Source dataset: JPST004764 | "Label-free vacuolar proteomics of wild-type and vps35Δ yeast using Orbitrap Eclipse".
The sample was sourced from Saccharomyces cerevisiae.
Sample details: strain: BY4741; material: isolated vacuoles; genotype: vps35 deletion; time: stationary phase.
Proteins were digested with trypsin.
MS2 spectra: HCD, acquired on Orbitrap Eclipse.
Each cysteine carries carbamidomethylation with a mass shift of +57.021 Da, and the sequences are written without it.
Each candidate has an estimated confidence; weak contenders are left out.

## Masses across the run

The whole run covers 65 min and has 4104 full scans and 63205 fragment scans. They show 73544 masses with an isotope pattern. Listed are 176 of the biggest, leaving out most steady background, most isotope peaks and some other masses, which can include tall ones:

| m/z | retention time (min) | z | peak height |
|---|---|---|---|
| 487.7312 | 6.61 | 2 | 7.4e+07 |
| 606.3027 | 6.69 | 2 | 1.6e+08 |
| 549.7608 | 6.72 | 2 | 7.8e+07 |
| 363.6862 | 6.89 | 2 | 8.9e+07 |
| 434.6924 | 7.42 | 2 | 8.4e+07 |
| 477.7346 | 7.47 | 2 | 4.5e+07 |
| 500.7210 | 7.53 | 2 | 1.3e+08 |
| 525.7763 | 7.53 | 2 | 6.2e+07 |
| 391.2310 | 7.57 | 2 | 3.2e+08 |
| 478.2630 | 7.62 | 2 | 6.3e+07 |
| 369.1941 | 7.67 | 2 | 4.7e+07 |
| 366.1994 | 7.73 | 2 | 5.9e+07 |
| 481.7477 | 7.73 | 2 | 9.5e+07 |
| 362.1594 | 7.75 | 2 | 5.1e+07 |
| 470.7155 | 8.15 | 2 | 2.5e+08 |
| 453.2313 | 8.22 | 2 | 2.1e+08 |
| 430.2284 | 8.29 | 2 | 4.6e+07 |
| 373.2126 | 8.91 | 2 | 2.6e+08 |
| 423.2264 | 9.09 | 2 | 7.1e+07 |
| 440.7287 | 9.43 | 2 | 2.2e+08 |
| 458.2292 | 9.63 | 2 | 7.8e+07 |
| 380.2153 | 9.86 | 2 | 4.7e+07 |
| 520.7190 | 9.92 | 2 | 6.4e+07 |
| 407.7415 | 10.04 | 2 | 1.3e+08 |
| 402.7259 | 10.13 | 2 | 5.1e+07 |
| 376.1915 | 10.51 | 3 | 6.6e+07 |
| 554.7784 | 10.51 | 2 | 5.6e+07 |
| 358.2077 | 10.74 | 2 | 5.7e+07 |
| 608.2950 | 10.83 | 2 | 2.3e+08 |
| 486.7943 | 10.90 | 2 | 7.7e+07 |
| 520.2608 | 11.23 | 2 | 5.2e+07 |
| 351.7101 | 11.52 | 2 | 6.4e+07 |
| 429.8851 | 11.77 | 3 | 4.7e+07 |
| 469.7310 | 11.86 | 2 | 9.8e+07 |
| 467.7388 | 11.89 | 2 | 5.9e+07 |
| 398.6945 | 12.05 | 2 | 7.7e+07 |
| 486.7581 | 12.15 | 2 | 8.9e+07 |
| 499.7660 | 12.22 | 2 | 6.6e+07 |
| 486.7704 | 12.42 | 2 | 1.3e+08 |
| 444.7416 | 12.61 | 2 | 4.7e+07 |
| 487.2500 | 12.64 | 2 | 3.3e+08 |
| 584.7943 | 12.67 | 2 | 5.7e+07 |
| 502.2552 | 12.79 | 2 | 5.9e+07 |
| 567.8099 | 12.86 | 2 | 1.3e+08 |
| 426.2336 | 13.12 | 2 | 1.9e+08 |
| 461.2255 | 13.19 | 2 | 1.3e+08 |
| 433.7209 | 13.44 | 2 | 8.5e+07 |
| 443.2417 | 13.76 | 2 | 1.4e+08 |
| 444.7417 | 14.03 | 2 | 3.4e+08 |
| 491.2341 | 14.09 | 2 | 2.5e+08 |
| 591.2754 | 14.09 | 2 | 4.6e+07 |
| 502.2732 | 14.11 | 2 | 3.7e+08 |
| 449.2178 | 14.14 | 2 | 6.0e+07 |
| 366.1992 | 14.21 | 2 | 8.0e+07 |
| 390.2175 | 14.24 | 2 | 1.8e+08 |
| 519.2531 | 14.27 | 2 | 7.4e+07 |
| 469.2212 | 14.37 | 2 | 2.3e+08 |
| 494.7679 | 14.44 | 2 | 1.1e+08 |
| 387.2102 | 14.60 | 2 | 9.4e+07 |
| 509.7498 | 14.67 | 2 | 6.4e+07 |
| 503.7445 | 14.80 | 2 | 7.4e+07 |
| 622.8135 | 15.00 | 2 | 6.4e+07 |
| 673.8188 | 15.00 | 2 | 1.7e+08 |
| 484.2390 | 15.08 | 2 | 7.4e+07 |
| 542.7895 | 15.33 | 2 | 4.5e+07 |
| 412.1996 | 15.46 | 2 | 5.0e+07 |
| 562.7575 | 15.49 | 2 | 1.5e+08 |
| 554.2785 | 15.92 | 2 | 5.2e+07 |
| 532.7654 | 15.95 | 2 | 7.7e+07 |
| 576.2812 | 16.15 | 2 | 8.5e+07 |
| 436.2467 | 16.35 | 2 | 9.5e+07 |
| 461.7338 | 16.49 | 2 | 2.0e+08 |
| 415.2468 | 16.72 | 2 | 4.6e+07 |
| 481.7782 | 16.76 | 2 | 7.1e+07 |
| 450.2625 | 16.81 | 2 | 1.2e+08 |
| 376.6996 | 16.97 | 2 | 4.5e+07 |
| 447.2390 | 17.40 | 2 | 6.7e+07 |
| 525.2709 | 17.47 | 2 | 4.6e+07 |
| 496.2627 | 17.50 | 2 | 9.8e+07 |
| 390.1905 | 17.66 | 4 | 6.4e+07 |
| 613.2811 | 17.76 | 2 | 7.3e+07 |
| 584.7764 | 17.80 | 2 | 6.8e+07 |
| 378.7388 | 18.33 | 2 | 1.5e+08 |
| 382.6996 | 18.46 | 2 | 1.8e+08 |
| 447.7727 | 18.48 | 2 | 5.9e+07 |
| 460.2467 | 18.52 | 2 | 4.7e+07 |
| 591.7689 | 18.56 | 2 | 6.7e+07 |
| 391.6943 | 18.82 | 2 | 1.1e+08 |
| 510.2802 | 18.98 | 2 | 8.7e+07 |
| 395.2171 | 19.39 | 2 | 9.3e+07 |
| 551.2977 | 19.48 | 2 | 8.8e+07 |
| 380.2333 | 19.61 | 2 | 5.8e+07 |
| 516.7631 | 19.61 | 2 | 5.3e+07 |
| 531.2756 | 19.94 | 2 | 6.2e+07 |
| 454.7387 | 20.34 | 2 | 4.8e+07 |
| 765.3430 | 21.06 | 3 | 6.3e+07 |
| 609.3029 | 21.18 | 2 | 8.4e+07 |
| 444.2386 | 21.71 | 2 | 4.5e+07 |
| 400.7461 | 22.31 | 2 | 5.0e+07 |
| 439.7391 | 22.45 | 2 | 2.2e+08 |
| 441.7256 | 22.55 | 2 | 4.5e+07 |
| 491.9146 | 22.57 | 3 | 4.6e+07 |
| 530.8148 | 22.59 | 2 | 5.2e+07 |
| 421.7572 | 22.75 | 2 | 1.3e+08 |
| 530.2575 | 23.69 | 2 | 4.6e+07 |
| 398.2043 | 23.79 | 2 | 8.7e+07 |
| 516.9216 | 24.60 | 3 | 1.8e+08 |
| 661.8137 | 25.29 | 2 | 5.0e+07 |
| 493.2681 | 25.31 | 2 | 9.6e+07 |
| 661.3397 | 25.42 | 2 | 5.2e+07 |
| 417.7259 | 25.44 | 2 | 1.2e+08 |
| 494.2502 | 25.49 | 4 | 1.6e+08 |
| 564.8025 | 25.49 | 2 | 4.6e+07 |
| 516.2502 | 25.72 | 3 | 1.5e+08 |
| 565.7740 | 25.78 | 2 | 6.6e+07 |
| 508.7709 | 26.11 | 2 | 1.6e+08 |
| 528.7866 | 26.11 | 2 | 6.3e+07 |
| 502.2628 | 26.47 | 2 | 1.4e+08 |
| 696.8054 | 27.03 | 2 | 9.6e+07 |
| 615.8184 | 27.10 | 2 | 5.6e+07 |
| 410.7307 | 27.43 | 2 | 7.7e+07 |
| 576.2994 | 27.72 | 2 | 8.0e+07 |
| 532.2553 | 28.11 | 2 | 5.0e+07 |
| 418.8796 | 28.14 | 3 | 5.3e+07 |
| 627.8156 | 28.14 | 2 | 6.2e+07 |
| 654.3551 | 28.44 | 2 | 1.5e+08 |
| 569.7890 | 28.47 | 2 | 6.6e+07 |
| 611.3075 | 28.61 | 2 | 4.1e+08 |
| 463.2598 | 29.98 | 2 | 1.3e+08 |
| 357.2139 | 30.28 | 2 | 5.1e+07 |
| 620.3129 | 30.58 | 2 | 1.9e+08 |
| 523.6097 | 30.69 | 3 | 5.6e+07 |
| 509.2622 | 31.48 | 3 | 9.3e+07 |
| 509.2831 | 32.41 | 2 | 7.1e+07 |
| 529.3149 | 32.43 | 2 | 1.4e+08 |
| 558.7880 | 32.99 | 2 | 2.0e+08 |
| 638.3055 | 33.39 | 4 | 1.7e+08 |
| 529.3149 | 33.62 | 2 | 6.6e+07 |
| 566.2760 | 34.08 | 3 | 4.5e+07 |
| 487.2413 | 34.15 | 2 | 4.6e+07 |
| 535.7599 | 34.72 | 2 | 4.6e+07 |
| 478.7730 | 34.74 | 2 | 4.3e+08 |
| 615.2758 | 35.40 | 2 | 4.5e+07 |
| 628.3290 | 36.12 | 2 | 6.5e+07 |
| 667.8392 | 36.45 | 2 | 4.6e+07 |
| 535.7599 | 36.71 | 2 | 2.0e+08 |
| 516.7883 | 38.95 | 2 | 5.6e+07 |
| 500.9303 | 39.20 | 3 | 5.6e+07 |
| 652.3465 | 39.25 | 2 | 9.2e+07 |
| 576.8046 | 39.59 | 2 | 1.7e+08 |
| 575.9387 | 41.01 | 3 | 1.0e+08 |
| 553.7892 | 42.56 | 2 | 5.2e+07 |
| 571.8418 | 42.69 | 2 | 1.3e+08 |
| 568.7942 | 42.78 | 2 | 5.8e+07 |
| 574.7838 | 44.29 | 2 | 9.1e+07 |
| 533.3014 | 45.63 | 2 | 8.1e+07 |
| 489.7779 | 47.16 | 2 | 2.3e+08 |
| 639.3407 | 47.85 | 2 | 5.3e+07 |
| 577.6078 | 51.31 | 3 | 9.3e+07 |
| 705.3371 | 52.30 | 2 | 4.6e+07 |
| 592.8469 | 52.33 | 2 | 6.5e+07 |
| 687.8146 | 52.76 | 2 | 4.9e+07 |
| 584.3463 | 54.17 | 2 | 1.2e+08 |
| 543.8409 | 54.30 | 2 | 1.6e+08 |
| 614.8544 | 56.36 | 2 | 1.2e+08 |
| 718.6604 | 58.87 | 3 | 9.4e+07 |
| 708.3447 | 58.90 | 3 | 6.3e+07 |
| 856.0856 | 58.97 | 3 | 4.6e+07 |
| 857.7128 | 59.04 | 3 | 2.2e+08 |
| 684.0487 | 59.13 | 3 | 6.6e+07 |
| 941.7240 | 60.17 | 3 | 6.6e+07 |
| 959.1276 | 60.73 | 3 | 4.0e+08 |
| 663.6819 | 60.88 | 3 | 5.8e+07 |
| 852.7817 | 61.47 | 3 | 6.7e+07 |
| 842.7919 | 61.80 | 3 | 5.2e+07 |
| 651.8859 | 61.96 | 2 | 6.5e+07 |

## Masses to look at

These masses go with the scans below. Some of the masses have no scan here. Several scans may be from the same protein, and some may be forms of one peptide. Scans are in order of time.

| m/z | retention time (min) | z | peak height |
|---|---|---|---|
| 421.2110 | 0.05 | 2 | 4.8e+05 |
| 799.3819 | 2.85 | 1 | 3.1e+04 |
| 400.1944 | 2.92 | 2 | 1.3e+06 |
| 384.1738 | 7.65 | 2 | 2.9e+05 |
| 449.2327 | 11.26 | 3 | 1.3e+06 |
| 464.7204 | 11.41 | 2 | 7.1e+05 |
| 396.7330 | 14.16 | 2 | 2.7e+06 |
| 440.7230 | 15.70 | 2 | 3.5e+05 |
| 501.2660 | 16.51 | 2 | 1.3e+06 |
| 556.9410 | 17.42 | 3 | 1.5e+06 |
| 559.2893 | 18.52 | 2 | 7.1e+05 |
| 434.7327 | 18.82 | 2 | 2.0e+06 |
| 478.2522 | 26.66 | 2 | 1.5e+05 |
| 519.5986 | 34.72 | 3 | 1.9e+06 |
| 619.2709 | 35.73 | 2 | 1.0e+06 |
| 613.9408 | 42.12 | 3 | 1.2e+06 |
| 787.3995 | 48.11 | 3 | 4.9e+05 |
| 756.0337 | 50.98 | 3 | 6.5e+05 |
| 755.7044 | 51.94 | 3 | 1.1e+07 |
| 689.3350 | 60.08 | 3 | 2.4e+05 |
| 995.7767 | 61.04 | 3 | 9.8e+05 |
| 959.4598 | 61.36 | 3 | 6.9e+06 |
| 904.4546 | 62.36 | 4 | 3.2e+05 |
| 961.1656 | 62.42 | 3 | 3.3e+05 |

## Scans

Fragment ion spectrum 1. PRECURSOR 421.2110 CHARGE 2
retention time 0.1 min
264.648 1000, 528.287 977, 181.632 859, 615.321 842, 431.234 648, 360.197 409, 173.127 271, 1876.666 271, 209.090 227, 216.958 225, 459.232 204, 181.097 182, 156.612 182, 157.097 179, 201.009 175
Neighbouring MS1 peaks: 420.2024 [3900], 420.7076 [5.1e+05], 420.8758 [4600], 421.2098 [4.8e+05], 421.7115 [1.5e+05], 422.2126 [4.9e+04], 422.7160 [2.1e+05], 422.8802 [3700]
Marked peaks: 209.090 = b2-H2O, 264.648 = y5²⁺, 360.197 = y3, 431.234 = y4, 528.287 = y5, 615.321 = y6
Peptide matches:
  EPSPANAR, 99%
Protein: Superoxide dismutase [Mn], mitochondrial (SOD2, P00447)

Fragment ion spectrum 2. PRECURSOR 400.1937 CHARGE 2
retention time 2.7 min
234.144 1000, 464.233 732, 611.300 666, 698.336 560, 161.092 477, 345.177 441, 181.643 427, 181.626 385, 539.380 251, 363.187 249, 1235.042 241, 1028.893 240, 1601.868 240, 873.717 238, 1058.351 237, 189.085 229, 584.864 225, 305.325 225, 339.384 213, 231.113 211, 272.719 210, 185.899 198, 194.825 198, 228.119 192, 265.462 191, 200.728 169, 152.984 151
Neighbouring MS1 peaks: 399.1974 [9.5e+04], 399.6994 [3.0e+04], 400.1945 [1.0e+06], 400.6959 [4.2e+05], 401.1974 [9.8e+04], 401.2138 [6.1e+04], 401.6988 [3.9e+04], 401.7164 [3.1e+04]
Marked peaks: 161.092 = a2, 189.085 = b2, 234.144 = y2, 345.177 = y3-H2O, 363.187 = y3, 464.233 = y4, 611.300 = y5, 698.336 = y6
Peptide matches:
  TSFTESK, 99%
Protein: Dolichyl-diphosphooligosaccharide--protein glycosyltransferase subunit WBP1 (WBP1, P33767)

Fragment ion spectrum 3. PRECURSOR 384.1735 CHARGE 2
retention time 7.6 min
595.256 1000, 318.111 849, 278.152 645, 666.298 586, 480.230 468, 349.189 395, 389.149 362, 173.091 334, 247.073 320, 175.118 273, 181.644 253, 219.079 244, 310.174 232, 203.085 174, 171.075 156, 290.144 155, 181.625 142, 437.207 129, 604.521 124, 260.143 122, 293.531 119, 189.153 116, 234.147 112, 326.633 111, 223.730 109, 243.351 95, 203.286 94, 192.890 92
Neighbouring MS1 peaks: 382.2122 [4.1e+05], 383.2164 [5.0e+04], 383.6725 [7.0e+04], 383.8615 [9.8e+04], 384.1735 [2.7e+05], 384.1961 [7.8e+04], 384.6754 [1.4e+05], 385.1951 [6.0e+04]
Marked peaks: 173.091 = b2, 203.085 = internal MA, 219.079 = internal DM-CO, 247.073 = internal DM, 260.143 = y2-H2O, 278.152 = y2, 318.111 = internal ADM, 349.189 = y3, 389.149 = internal ADMA, 480.230 = y4, 595.256 = y5, 666.298 = y6
Peptide matches:
  TADMAMK, 99%
Protein: C-22 sterol desaturase ERG5 (ERG5, P54781)

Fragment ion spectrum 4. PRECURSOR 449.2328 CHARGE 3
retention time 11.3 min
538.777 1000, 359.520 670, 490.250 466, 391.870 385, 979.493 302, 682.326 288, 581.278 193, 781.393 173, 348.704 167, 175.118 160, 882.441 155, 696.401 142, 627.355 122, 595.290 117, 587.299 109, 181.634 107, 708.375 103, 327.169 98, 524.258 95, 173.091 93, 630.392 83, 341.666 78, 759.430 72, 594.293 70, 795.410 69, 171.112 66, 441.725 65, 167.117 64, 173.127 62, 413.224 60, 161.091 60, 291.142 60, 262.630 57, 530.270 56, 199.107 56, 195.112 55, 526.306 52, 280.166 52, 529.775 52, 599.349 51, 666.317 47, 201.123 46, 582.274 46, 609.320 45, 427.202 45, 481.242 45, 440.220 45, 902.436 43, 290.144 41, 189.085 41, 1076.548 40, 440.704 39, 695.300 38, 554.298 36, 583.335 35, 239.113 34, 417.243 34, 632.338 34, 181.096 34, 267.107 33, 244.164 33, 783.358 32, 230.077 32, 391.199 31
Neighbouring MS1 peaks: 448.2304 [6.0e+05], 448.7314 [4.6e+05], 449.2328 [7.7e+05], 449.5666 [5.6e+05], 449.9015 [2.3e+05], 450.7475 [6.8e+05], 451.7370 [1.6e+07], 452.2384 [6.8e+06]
Marked peaks: 167.117 = internal PP-CO, 171.112 = internal PT-CO, 173.091 = b2, 173.127 = internal TV-CO, 175.118 = y1, 181.096 = internal PT-H2O, 195.112 = internal PP, 199.107 = internal PT, 201.123 = internal TV, 262.630 = y4²⁺, 290.144 = y2, 291.142 = y5²⁺, 341.666 = y6²⁺, 359.520 = y10³⁺, 391.199 = y7²⁺, 391.870 = y11³⁺, 427.202 = y3, 441.725 = y8²⁺, 481.242 = y9-H2O²⁺, 490.250 = y9²⁺, 524.258 = y4, 529.775 = y10-H2O²⁺, 530.270 = y10-NH3²⁺, 538.777 = y10²⁺, 581.278 = y5, 587.299 = y11²⁺, 682.326 = y6, 781.393 = y7, 882.441 = y8, 979.493 = y9, 1076.548 = y10
Peptide matches:
  TAPPPTVTGPHDR, 99%
Protein: Autophagy-related protein 14 (ATG14, P38270)

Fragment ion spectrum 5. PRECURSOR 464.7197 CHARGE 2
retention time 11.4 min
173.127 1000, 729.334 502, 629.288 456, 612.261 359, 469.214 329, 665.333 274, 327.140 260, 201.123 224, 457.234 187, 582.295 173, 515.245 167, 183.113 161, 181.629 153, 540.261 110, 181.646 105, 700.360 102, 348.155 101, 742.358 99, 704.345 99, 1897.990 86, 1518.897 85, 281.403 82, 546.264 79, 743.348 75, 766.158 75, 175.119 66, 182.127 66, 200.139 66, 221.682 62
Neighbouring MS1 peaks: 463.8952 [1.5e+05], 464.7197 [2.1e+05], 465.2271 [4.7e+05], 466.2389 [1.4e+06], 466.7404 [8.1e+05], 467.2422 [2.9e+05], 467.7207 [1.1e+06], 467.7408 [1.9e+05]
Marked peaks: none made
Peptide matches: unknown

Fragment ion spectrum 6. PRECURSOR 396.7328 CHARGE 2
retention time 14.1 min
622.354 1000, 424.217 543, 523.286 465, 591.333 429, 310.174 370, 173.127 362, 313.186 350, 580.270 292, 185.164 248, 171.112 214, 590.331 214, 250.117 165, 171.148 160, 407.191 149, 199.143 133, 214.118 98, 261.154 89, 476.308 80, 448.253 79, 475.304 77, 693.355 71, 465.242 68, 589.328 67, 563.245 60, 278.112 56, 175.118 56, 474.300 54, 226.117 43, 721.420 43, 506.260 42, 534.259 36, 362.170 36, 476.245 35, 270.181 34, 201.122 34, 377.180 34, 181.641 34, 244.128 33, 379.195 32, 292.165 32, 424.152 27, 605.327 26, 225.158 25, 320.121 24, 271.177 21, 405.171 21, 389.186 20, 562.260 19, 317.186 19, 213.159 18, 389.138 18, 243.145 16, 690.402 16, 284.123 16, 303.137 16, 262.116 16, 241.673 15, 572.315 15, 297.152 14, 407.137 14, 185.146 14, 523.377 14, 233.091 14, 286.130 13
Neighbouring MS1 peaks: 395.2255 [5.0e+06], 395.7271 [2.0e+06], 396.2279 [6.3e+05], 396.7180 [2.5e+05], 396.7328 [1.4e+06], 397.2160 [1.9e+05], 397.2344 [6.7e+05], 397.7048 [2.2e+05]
Marked peaks: 171.112 = b2, 171.148 = internal VV-CO, 199.143 = internal VV, 214.118 = internal VN, 250.117 = internal NY-CO, 270.181 = b3, 278.112 = internal NY, 292.165 = y2-H2O, 310.174 = y2, 313.186 = internal VVN, 377.180 = internal VNY, 407.191 = y3-NH3, 424.217 = y3, 476.245 = internal VVNY, 506.260 = y4-NH3, 523.286 = y4, 605.327 = y5-NH3, 622.354 = y5, 721.420 = y6
Peptide matches:
  AVVVNYK, 99%
Protein: Uncharacterized vacuolar membrane protein YML018C (YML018C, Q03730)

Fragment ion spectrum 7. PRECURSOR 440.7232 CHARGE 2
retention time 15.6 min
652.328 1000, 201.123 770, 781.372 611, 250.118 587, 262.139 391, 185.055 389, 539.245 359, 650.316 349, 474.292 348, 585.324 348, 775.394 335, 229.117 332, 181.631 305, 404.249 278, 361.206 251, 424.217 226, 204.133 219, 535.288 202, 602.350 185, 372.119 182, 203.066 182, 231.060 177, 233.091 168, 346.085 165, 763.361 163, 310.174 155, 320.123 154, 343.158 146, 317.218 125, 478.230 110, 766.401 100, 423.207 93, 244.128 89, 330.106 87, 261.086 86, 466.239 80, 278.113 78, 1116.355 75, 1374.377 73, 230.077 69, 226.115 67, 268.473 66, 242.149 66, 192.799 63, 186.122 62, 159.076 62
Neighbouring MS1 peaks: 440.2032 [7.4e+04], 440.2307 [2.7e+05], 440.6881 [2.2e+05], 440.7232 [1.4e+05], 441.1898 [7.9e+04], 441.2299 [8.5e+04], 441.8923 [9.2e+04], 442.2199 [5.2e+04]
Marked peaks: 201.123 = a2, 229.117 = b2, 310.174 = y2, 343.158 = internal IDN, 424.217 = y3, 539.245 = y4, 652.328 = y5, 763.361 = y6-H2O, 781.372 = y6
Peptide matches:
  VEIDNYK, 99%
Protein: Autophagy-related protein 14 (ATG14, P38270)
Looks chimeric with: DDDMSLGK/2 at m/z 440.69, with 204.133 = y2, 231.060 = b2, 317.218 = y3, 346.085 = b3, 404.249 = y4, 535.288 = y5, 650.316 = y6

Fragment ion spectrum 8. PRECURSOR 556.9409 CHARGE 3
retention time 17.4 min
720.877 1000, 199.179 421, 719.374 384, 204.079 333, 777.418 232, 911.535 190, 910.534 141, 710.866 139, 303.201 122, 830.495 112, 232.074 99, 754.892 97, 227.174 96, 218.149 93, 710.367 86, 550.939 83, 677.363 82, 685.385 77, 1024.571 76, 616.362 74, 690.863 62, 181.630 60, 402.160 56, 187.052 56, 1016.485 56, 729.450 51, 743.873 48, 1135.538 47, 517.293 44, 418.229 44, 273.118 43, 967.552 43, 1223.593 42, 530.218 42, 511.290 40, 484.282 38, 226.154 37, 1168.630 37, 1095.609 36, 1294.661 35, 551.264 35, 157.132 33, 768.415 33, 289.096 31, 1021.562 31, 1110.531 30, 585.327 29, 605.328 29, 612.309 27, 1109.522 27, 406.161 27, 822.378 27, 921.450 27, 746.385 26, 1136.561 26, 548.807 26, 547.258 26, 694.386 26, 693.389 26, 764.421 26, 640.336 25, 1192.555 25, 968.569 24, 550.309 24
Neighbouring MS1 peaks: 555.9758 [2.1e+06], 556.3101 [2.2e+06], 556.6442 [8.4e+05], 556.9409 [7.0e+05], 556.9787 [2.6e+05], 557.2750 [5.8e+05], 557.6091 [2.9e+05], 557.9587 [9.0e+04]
Marked peaks: 204.079 = a2, 232.074 = b2, 289.096 = b3, 303.201 = y3, 418.229 = y4, 484.282 = y9²⁺, 517.293 = y5, 550.939 = parent-H2O³⁺, 551.264 = parent-NH3³⁺, 605.328 = y12²⁺, 616.362 = y6, 690.863 = y14²⁺, 710.367 = y15-H2O²⁺, 710.866 = y15-NH3²⁺, 719.374 = y15²⁺, 729.450 = y7, 746.385 = y16-NH3²⁺, 754.892 = y16²⁺, 830.495 = y8, 967.552 = y9, 1024.571 = y10, 1095.609 = y11
Peptide matches:
  CAGGNNAGHTIVVDGVK, 99%
Protein: Adenylosuccinate synthetase (ADE12, P80210)

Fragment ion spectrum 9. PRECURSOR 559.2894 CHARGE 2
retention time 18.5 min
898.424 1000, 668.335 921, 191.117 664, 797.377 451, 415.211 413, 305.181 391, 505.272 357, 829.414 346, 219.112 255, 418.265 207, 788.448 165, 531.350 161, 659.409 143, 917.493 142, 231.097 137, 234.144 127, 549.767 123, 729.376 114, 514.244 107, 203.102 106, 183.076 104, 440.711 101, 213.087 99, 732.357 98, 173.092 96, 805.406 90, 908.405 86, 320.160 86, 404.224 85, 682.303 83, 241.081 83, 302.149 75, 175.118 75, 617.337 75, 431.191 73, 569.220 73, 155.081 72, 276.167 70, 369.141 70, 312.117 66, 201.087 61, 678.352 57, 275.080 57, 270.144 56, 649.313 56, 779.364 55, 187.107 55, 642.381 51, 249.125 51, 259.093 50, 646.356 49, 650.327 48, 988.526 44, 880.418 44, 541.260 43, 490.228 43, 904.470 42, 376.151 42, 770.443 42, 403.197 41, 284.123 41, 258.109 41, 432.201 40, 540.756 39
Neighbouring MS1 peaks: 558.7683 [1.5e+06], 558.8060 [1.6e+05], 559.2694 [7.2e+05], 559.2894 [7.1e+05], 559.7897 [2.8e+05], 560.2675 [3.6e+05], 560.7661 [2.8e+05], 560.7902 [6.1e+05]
Marked peaks: 173.092 = a2, 183.076 = b2-H2O, 201.087 = b2, 234.144 = y2, 305.181 = y3, 312.117 = b3-H2O, 418.265 = y4, 531.350 = y5, 569.220 = b5-H2O, 642.381 = y6-NH3, 659.409 = y6, 682.303 = b6-H2O, 770.443 = y7-H2O, 788.448 = y7, 917.493 = y8, 988.526 = y9
Peptide matches:
  EAEEQLIASK, 99%
Protein: S-adenosylmethionine permease SAM3 (SAM3, Q08986)

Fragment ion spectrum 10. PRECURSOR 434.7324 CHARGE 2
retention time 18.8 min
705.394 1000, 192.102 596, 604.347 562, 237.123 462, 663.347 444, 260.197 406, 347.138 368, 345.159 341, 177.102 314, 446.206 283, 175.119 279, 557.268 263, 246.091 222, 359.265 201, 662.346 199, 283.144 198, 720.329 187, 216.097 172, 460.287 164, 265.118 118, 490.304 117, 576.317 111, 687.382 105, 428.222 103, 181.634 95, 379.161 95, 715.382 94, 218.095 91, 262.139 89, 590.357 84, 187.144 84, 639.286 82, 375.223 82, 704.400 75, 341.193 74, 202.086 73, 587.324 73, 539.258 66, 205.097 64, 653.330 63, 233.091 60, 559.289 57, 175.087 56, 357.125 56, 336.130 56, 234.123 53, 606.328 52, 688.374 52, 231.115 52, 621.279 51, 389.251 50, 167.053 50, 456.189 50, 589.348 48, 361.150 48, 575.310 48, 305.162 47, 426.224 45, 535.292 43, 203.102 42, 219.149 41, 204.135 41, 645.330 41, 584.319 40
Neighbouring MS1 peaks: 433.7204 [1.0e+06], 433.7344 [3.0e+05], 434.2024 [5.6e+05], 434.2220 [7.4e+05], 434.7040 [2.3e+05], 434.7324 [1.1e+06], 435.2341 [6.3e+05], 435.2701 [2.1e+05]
Marked peaks: 237.123 = a2, 260.197 = y2, 265.118 = b2, 345.159 = internal NMV, 347.138 = internal TNM, 359.265 = y3, 361.150 = b3-H2O, 379.161 = b3, 426.224 = parent-NH3²⁺, 446.206 = internal TNMV, 490.304 = y4, 587.324 = y5-NH3, 604.347 = y5, 687.382 = y6-H2O, 688.374 = y6-NH3, 705.394 = y6
Peptide matches:
  YTNMVIK, 99%
Protein: C-22 sterol desaturase ERG5 (ERG5, P54781)

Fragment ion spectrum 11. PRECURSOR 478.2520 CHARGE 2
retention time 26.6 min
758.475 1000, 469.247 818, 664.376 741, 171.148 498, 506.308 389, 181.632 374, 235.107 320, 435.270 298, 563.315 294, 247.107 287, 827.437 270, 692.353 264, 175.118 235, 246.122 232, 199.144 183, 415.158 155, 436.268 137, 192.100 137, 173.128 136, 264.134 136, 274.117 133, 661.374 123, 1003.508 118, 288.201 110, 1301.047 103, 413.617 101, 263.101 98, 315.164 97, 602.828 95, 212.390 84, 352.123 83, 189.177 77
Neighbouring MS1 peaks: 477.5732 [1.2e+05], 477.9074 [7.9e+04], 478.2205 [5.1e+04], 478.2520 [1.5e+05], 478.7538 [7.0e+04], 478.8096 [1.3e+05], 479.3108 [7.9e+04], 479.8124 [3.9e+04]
Marked peaks: 175.118 = y1, 264.134 = a2, 274.117 = b2-H2O, 288.201 = y2, 435.270 = y3, 469.247 = parent-H2O²⁺, 506.308 = y4, 664.376 = y6, 827.437 = y7
Peptide matches:
  QYGTAFIR, 99%
Protein: Ubiquitin-like-specific protease 1 (ULP1, Q02724)

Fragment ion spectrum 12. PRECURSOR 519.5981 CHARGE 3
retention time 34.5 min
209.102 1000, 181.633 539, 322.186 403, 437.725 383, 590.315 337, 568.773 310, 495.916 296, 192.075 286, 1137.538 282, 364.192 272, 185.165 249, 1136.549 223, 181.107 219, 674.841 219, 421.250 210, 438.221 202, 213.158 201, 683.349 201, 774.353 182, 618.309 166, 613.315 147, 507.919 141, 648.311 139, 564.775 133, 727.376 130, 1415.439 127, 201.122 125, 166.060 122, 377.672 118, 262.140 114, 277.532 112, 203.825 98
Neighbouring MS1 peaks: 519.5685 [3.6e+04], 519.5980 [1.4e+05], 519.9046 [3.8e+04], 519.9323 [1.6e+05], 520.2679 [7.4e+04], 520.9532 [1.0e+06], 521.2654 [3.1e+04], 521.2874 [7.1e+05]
Marked peaks: 181.107 = a2, 185.165 = internal LV-CO, 201.122 = internal VT, 209.102 = b2, 213.158 = internal LV, 262.140 = y2, 322.186 = b3, 364.192 = y6²⁺, 421.250 = b4, 437.725 = y7²⁺, 568.773 = y9²⁺, 590.315 = y5, 618.309 = y10²⁺, 674.841 = y11²⁺, 683.349 = b6, 727.376 = y6, 1136.549 = y9
Peptide matches:
  AHLVFDFHQVTDK, 99%
Protein: Adenylosuccinate synthetase (ADE12, P80210)

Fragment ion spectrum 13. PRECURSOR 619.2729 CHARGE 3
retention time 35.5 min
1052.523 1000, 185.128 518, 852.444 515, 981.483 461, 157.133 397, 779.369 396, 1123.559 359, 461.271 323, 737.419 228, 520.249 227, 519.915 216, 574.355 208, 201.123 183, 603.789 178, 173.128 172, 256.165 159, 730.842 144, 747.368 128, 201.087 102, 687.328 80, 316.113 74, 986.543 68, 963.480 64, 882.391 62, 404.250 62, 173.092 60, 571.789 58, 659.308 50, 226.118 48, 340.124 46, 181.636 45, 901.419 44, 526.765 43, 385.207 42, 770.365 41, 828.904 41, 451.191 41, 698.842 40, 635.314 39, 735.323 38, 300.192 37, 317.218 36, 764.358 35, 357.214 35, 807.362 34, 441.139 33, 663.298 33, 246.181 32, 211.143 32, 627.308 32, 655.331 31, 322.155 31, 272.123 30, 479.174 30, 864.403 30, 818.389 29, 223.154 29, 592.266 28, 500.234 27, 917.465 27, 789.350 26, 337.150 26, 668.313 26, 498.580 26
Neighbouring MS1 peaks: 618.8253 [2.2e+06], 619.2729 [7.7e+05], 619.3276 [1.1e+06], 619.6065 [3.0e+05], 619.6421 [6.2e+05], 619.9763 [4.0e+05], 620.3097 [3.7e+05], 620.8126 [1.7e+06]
Marked peaks: 322.155 = y2, 340.124 = b3-H2O, 451.191 = y3, 500.234 = y11³⁺, 571.789 = y9-CH4SO²⁺, 603.789 = y9²⁺, 659.308 = y10-H2O²⁺, 668.313 = y10²⁺, 735.323 = y5, 818.389 = y6-CH4SO, 882.391 = y6, 917.465 = y7-CH4SO
Peptide matches:
  ENNYEPQVFFHEM(+15.99)R, 90%
Protein: C-22 sterol desaturase ERG5 (ERG5, P54781)

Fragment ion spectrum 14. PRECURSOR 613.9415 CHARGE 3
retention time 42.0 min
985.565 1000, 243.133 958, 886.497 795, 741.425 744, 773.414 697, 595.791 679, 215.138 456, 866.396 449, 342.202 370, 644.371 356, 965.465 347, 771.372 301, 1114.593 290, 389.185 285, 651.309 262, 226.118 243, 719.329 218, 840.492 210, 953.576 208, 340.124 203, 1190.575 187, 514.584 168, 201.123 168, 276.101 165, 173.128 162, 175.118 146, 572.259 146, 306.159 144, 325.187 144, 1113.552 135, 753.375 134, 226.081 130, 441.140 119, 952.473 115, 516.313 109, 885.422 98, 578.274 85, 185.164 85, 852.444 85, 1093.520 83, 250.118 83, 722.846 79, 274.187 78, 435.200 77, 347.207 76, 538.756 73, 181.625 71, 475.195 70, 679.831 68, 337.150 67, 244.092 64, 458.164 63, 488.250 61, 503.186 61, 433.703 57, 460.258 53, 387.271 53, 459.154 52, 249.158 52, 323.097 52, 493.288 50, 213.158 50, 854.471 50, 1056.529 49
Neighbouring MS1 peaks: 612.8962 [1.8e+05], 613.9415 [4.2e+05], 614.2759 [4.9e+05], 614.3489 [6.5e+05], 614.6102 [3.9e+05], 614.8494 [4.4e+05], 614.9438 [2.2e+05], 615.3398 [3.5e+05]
Compared with scan 13, the neutral mass is about 15.99 Da lighter. Shifted by that mass, divided by the ion's charge: scan 13's y2 to 306.159, y3 to 435.200, y5 to 719.329, y6 to 866.396, y9²⁺ to 595.791.
Marked peaks: 175.118 = y1, 226.081 = b2-H2O, 244.092 = b2, 306.159 = y2, 325.187 = internal PQV, 340.124 = b3-H2O, 433.703 = y6²⁺, 435.200 = y3, 503.186 = b4-H2O, 538.756 = y8-NH3²⁺, 572.259 = y4, 595.791 = y9²⁺, 651.309 = y10-H2O²⁺, 719.329 = y5, 866.396 = y6, 965.465 = y7, 1093.520 = y8, 1190.575 = y9
Peptide matches:
  ENNYEPQVFFHEMR, 99%
Protein: C-22 sterol desaturase ERG5 (ERG5, P54781)

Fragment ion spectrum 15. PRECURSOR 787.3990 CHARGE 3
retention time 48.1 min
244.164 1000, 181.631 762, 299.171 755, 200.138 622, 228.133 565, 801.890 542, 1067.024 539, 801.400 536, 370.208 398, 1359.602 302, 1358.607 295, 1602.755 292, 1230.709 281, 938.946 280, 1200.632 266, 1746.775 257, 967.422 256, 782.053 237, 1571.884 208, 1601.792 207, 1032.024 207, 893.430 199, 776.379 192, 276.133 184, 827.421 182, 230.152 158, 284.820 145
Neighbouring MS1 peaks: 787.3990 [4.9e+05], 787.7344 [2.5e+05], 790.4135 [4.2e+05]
Marked peaks: 200.138 = a2, 228.133 = b2, 244.164 = y2, 276.133 = internal FQ, 299.171 = b3, 370.208 = b4, 801.400 = y14²⁺, 938.946 = y16²⁺, 967.422 = y8, 1601.792 = y14
Peptide matches:
  NLAAIFQPSILSHPQHDMDPK via the M+1 peak, 90%
Protein: GTPase-activating protein SAC7 (SAC7, P17121)

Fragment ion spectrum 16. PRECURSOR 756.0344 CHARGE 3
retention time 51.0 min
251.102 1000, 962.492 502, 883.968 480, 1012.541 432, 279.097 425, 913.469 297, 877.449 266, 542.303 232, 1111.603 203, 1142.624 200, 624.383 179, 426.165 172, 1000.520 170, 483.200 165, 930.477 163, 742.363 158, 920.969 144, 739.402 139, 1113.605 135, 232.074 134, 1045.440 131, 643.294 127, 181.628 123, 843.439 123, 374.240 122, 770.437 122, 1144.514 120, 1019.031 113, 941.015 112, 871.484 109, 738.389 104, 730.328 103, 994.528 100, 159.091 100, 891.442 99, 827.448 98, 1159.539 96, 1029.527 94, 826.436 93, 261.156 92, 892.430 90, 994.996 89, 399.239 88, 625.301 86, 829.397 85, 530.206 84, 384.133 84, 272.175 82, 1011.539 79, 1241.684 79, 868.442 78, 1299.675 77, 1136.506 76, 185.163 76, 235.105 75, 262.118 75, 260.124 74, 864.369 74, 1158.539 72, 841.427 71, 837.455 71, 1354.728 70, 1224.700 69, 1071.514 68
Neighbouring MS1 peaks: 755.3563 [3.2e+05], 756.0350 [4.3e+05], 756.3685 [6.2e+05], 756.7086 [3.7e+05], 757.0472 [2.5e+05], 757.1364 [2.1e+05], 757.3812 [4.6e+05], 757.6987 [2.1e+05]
Marked peaks: 251.102 = a2, 261.156 = y2, 279.097 = b2, 374.240 = y3, 426.165 = b3, 530.206 = internal PSSEE, 624.383 = y5, 643.294 = internal PSSEEL, 739.402 = y6, 826.436 = y7, 868.442 = y16-H2O²⁺, 877.449 = y16²⁺, 913.469 = y8, 920.969 = y17²⁺, 994.528 = y9-H2O, 1012.541 = y9, 1111.603 = y10, 1224.700 = y11
Peptide matches:
  DYFSPSSEELVVSSN(+0.98)HLLNK, 98%
Protein: Dolichyl-diphosphooligosaccharide--protein glycosyltransferase subunit WBP1 (WBP1, P33767)

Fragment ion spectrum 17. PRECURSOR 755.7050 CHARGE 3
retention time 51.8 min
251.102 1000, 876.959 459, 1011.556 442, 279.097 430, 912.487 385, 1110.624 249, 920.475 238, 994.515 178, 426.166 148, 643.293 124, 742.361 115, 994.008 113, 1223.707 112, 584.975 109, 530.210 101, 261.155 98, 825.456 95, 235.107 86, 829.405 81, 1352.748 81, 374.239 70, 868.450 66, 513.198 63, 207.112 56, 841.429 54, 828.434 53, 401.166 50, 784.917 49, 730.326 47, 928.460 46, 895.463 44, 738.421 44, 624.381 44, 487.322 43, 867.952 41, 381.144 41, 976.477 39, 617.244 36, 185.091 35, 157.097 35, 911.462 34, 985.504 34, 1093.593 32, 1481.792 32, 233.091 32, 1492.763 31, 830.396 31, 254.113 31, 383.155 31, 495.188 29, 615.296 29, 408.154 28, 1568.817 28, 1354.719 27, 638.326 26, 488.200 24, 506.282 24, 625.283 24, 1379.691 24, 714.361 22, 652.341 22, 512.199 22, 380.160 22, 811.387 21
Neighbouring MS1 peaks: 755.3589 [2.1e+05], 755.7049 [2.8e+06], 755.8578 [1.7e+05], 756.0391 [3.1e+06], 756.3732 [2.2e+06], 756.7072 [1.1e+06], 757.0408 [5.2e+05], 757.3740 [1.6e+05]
Against scan 16, this peptide measures about 0.99 Da lighter. Shared peaks include scan 16's b2, b3, y2, y3 and y5. Moved by the same mass: that scan's y6 to 738.421, y7 to 825.456, y8 to 912.487, y9 to 1011.556, y10 to 1110.624.
Marked peaks: 157.097 = internal SP-CO, 185.091 = internal SP, 207.112 = internal FS-CO, 235.107 = internal FS, 251.102 = a2, 261.155 = y2, 279.097 = b2, 374.239 = y3, 401.166 = internal PSSE, 408.154 = b3-H2O, 426.166 = b3, 487.322 = y4, 495.188 = b4-H2O, 506.282 = y9²⁺, 513.198 = b4, 530.210 = internal PSSEE, 624.381 = y5, 643.293 = internal PSSEEL, 738.421 = y6, 784.917 = y14²⁺, 825.456 = y7, 828.434 = y15²⁺, 867.952 = y16-H2O²⁺, 868.450 = y16-NH3²⁺, 876.959 = y16²⁺, 895.463 = y8-NH3, 911.462 = y17-H2O²⁺, 912.487 = y8, 920.475 = y17²⁺, 994.008 = y18²⁺, 994.515 = y18²⁺ 13C, 1011.556 = y9, 1093.593 = y10-NH3, 1110.624 = y10, 1223.707 = y11, 1352.748 = y12, 1481.792 = y13, 1568.817 = y14
Peptide matches:
  DYFSPSSEELVVSSNHLLNK, 99%
Protein: Dolichyl-diphosphooligosaccharide--protein glycosyltransferase subunit WBP1 (WBP1, P33767)

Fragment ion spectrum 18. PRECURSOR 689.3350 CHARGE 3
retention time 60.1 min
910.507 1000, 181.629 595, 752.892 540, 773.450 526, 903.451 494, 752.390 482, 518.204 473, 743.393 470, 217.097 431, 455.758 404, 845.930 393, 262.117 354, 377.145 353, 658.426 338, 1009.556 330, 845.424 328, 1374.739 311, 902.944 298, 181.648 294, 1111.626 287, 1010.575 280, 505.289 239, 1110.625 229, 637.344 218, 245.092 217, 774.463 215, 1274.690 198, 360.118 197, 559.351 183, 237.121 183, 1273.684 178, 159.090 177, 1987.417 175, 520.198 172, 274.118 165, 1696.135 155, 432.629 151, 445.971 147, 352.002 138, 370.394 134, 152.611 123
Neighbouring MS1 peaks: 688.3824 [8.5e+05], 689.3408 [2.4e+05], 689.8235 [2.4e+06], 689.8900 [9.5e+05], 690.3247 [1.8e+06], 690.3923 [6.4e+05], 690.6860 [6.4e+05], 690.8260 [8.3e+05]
Marked peaks: 159.090 = imm(W), 245.092 = b2-NH3, 262.117 = b2, 360.118 = b3-NH3, 377.145 = b3, 455.758 = y8²⁺, 505.289 = y9²⁺, 559.351 = y5, 637.344 = y11²⁺, 658.426 = y6, 743.393 = y13-H2O²⁺, 752.390 = y13²⁺, 752.892 = y13²⁺ 13C, 773.450 = y7, 845.424 = y14²⁺, 845.930 = y14²⁺ 13C, 902.944 = y15²⁺, 903.451 = y15²⁺ 13C, 910.507 = y8, 1110.625 = y10, 1111.626 = y10 13C, 1273.684 = y11, 1274.690 = y11 13C, 1374.739 = y12
Peptide matches:
  FNDWETYTVHDVASLLR, 99%
Protein: GTPase-activating protein SAC7 (SAC7, P17121)

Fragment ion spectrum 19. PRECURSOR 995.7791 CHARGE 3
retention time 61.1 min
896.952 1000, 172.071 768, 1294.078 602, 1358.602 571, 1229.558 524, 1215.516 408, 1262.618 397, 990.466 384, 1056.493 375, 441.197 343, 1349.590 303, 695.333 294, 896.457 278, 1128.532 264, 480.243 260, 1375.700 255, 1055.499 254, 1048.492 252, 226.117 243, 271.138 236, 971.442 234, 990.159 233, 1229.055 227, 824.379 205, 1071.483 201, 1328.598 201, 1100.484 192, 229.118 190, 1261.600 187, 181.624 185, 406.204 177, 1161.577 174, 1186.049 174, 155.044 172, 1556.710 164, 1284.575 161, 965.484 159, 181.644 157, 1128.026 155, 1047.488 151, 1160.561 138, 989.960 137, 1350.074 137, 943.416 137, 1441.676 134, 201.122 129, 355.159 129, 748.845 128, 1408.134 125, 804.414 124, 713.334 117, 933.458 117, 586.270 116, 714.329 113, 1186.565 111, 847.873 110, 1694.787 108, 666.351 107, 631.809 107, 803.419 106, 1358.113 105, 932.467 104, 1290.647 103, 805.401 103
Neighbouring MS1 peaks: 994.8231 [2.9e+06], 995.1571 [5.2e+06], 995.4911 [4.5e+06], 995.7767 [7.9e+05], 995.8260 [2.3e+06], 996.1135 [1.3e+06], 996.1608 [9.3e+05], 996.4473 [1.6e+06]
Marked peaks: 155.044 = b2-NH3, 172.071 = b2, 271.138 = b3, 480.243 = y4, 695.333 = y6, 824.379 = y7, 943.416 = b17²⁺, 971.442 = y8, 989.960 = y17²⁺, 1071.483 = y18²⁺, 1100.484 = y9, 1128.026 = y19²⁺, 1128.532 = y19²⁺ 13C, 1215.516 = y10, 1229.055 = y21²⁺, 1229.558 = y21²⁺ 13C, 1284.575 = y22-H2O²⁺, 1328.598 = y11, 1349.590 = y23-NH3²⁺, 1358.113 = y23²⁺, 1441.676 = y12, 1556.710 = y13
Peptide matches:
  GNVEESDLYGIDHDLIDEFESQGFEK, 99%
Protein: Ubiquitin-conjugating enzyme E2 1 (UBC1, P21734)

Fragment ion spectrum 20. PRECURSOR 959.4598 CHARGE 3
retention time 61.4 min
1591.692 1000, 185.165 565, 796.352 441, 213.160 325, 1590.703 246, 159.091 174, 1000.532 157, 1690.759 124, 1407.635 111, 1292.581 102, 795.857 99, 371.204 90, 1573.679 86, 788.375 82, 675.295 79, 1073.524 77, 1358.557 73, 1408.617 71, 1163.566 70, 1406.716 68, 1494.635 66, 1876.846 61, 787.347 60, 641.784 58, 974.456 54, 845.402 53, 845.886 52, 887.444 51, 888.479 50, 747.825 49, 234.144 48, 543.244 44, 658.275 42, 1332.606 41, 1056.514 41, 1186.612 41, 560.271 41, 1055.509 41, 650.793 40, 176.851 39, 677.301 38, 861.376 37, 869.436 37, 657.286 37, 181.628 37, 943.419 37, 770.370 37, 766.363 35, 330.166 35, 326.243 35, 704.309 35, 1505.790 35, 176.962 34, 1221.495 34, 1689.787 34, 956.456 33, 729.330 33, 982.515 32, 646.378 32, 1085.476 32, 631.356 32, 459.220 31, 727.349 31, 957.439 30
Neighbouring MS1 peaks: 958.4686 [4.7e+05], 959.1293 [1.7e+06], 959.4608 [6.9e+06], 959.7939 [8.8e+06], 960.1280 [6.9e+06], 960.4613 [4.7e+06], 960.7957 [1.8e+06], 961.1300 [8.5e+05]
Marked peaks: 543.244 = b9²⁺, 641.784 = b11-H2O²⁺, 646.378 = y6, 650.793 = b11²⁺, 677.301 = b12-H2O²⁺, 766.363 = b6, 1085.476 = b9, 1406.716 = y12, 1505.790 = y13
Peptide matches:
  HHQTYVN(+0.98)GFNTAVDQFQELSDLLAK, 45%
  another sequence or form, 55%
Protein: Superoxide dismutase [Mn], mitochondrial (SOD2, P00447), if the peptide is right

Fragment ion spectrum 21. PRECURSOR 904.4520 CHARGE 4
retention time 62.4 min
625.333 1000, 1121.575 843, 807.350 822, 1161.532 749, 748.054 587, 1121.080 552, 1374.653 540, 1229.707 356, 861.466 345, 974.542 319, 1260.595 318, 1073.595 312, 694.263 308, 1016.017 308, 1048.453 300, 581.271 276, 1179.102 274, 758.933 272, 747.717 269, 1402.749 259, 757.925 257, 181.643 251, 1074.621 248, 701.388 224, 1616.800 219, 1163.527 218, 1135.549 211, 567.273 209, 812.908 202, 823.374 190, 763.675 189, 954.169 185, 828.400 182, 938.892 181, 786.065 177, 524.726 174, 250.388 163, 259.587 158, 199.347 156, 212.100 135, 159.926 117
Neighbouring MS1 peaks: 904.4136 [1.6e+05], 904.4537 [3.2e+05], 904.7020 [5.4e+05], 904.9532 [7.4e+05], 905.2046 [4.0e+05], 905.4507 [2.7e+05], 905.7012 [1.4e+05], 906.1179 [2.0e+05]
Marked peaks: 212.100 = internal NP, 524.726 = b9²⁺, 581.271 = b10²⁺, 625.333 = y5, 694.263 = b5, 701.388 = y13²⁺, 747.717 = y20³⁺, 748.054 = y20³⁺ 13C, 757.925 = y14²⁺, 807.350 = b6, 861.466 = y7, 974.542 = y8, 1048.453 = b9, 1073.595 = y9, 1121.080 = y20²⁺, 1121.575 = y20²⁺ 13C, 1161.532 = b10, 1229.707 = y11, 1260.595 = b11, 1374.653 = b12
Peptide matches:
  YDFHMLPSGLVNPNCQNLLGN(+0.98)GVVIHVPSFFK, 85%
  another sequence or form, 15%
Protein: Adenylosuccinate synthetase (ADE12, P80210)

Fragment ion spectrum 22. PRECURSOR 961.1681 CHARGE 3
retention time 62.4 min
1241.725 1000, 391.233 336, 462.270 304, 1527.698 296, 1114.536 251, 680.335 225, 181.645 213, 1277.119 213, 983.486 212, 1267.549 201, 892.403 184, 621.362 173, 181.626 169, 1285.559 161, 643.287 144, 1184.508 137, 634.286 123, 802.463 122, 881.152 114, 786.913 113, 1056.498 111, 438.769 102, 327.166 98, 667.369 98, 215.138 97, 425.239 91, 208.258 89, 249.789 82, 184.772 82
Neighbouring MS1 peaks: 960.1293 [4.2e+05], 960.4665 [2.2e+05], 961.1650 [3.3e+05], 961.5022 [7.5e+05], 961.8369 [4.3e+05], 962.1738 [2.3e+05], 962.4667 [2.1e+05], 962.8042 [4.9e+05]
Marked peaks: 215.138 = internal TL, 327.166 = internal PTQ, 391.233 = y3, 462.270 = y4, 621.362 = y11²⁺, 634.286 = b11-H2O²⁺, 643.287 = b11²⁺, 680.335 = b6, 892.403 = b8, 1184.508 = b10, 1241.725 = y11, 1267.549 = b11-H2O, 1285.559 = b11, 1527.698 = b13
Peptide matches:
  SLHLDNPDYETLELPTQLNLLAPFK, 90%
Protein: Quinidine resistance protein 2 (QDR2, P40474)

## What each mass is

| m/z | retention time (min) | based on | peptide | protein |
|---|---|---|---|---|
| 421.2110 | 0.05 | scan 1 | EPSPANAR | SOD2 |
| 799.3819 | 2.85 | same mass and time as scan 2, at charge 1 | TSFTESK | WBP1 |
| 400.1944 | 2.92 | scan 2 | TSFTESK | WBP1 |
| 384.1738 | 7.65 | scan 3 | TADMAMK | ERG5 |
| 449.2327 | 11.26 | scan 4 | TAPPPTVTGPHDR | ATG14 |
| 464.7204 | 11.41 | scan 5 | not assigned | - |
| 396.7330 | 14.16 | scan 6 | AVVVNYK | YML018C |
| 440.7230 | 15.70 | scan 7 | VEIDNYK | ATG14 |
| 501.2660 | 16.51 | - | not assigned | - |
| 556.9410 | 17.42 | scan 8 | CAGGNNAGHTIVVDGVK | ADE12 |
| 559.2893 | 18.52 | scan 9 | EAEEQLIASK | SAM3 |
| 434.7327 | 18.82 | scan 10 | YTNMVIK | ERG5 |
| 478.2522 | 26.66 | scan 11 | QYGTAFIR | ULP1 |
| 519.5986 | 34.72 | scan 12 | AHLVFDFHQVTDK | ADE12 |
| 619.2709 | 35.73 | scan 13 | ENNYEPQVFFHEM(+15.99)R | ERG5 |
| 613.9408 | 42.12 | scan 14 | ENNYEPQVFFHEMR | ERG5 |
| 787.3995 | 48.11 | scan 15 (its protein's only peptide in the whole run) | NLAAIFQPSILSHPQHDMDPK via the M+1 peak | SAC7 (rests on one peptide) |
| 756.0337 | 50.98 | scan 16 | DYFSPSSEELVVSSN(+0.98)HLLNK | WBP1 |
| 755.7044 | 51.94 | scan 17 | DYFSPSSEELVVSSNHLLNK | WBP1 |
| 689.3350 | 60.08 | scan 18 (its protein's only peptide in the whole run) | FNDWETYTVHDVASLLR | SAC7 (rests on one peptide) |
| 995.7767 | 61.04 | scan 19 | GNVEESDLYGIDHDLIDEFESQGFEK | UBC1 |
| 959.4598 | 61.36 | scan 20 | HHQTYVN(+0.98)GFNTAVDQFQELSDLLAK (only a guess) | SOD2, if the peptide is right |
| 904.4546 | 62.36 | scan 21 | YDFHMLPSGLVNPNCQNLLGN(+0.98)GVVIHVPSFFK | ADE12 |
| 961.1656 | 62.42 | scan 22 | SLHLDNPDYETLELPTQLNLLAPFK | QDR2 |

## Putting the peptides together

- Scans 2, 16 and 17: 2 peptides of Dolichyl-diphosphooligosaccharide--protein glycosyltransferase subunit WBP1 (WBP1, P33767). These scans cover residues 142-161 and 197-203 of its 430 residues.
- Scans 3, 10, 13 and 14: 3 peptides of C-22 sterol desaturase ERG5 (ERG5, P54781). These scans cover residues 199-212, 267-273 and 388-394 of its 538 residues.
- Scans 4 and 7: 2 peptides of Autophagy-related protein 14 (ATG14, P38270). These scans cover residues 114-120 and 327-339 of its 344 residues.
- Scans 8, 12 and 21: 3 peptides of Adenylosuccinate synthetase (ADE12, P80210). These scans cover residues 32-80 and 103-115 of its 433 residues.
- Scans 15 and 18: 2 peptides of GTPase-activating protein SAC7 (SAC7, P17121). These scans cover residues 198-214 and 353-373 of its 654 residues.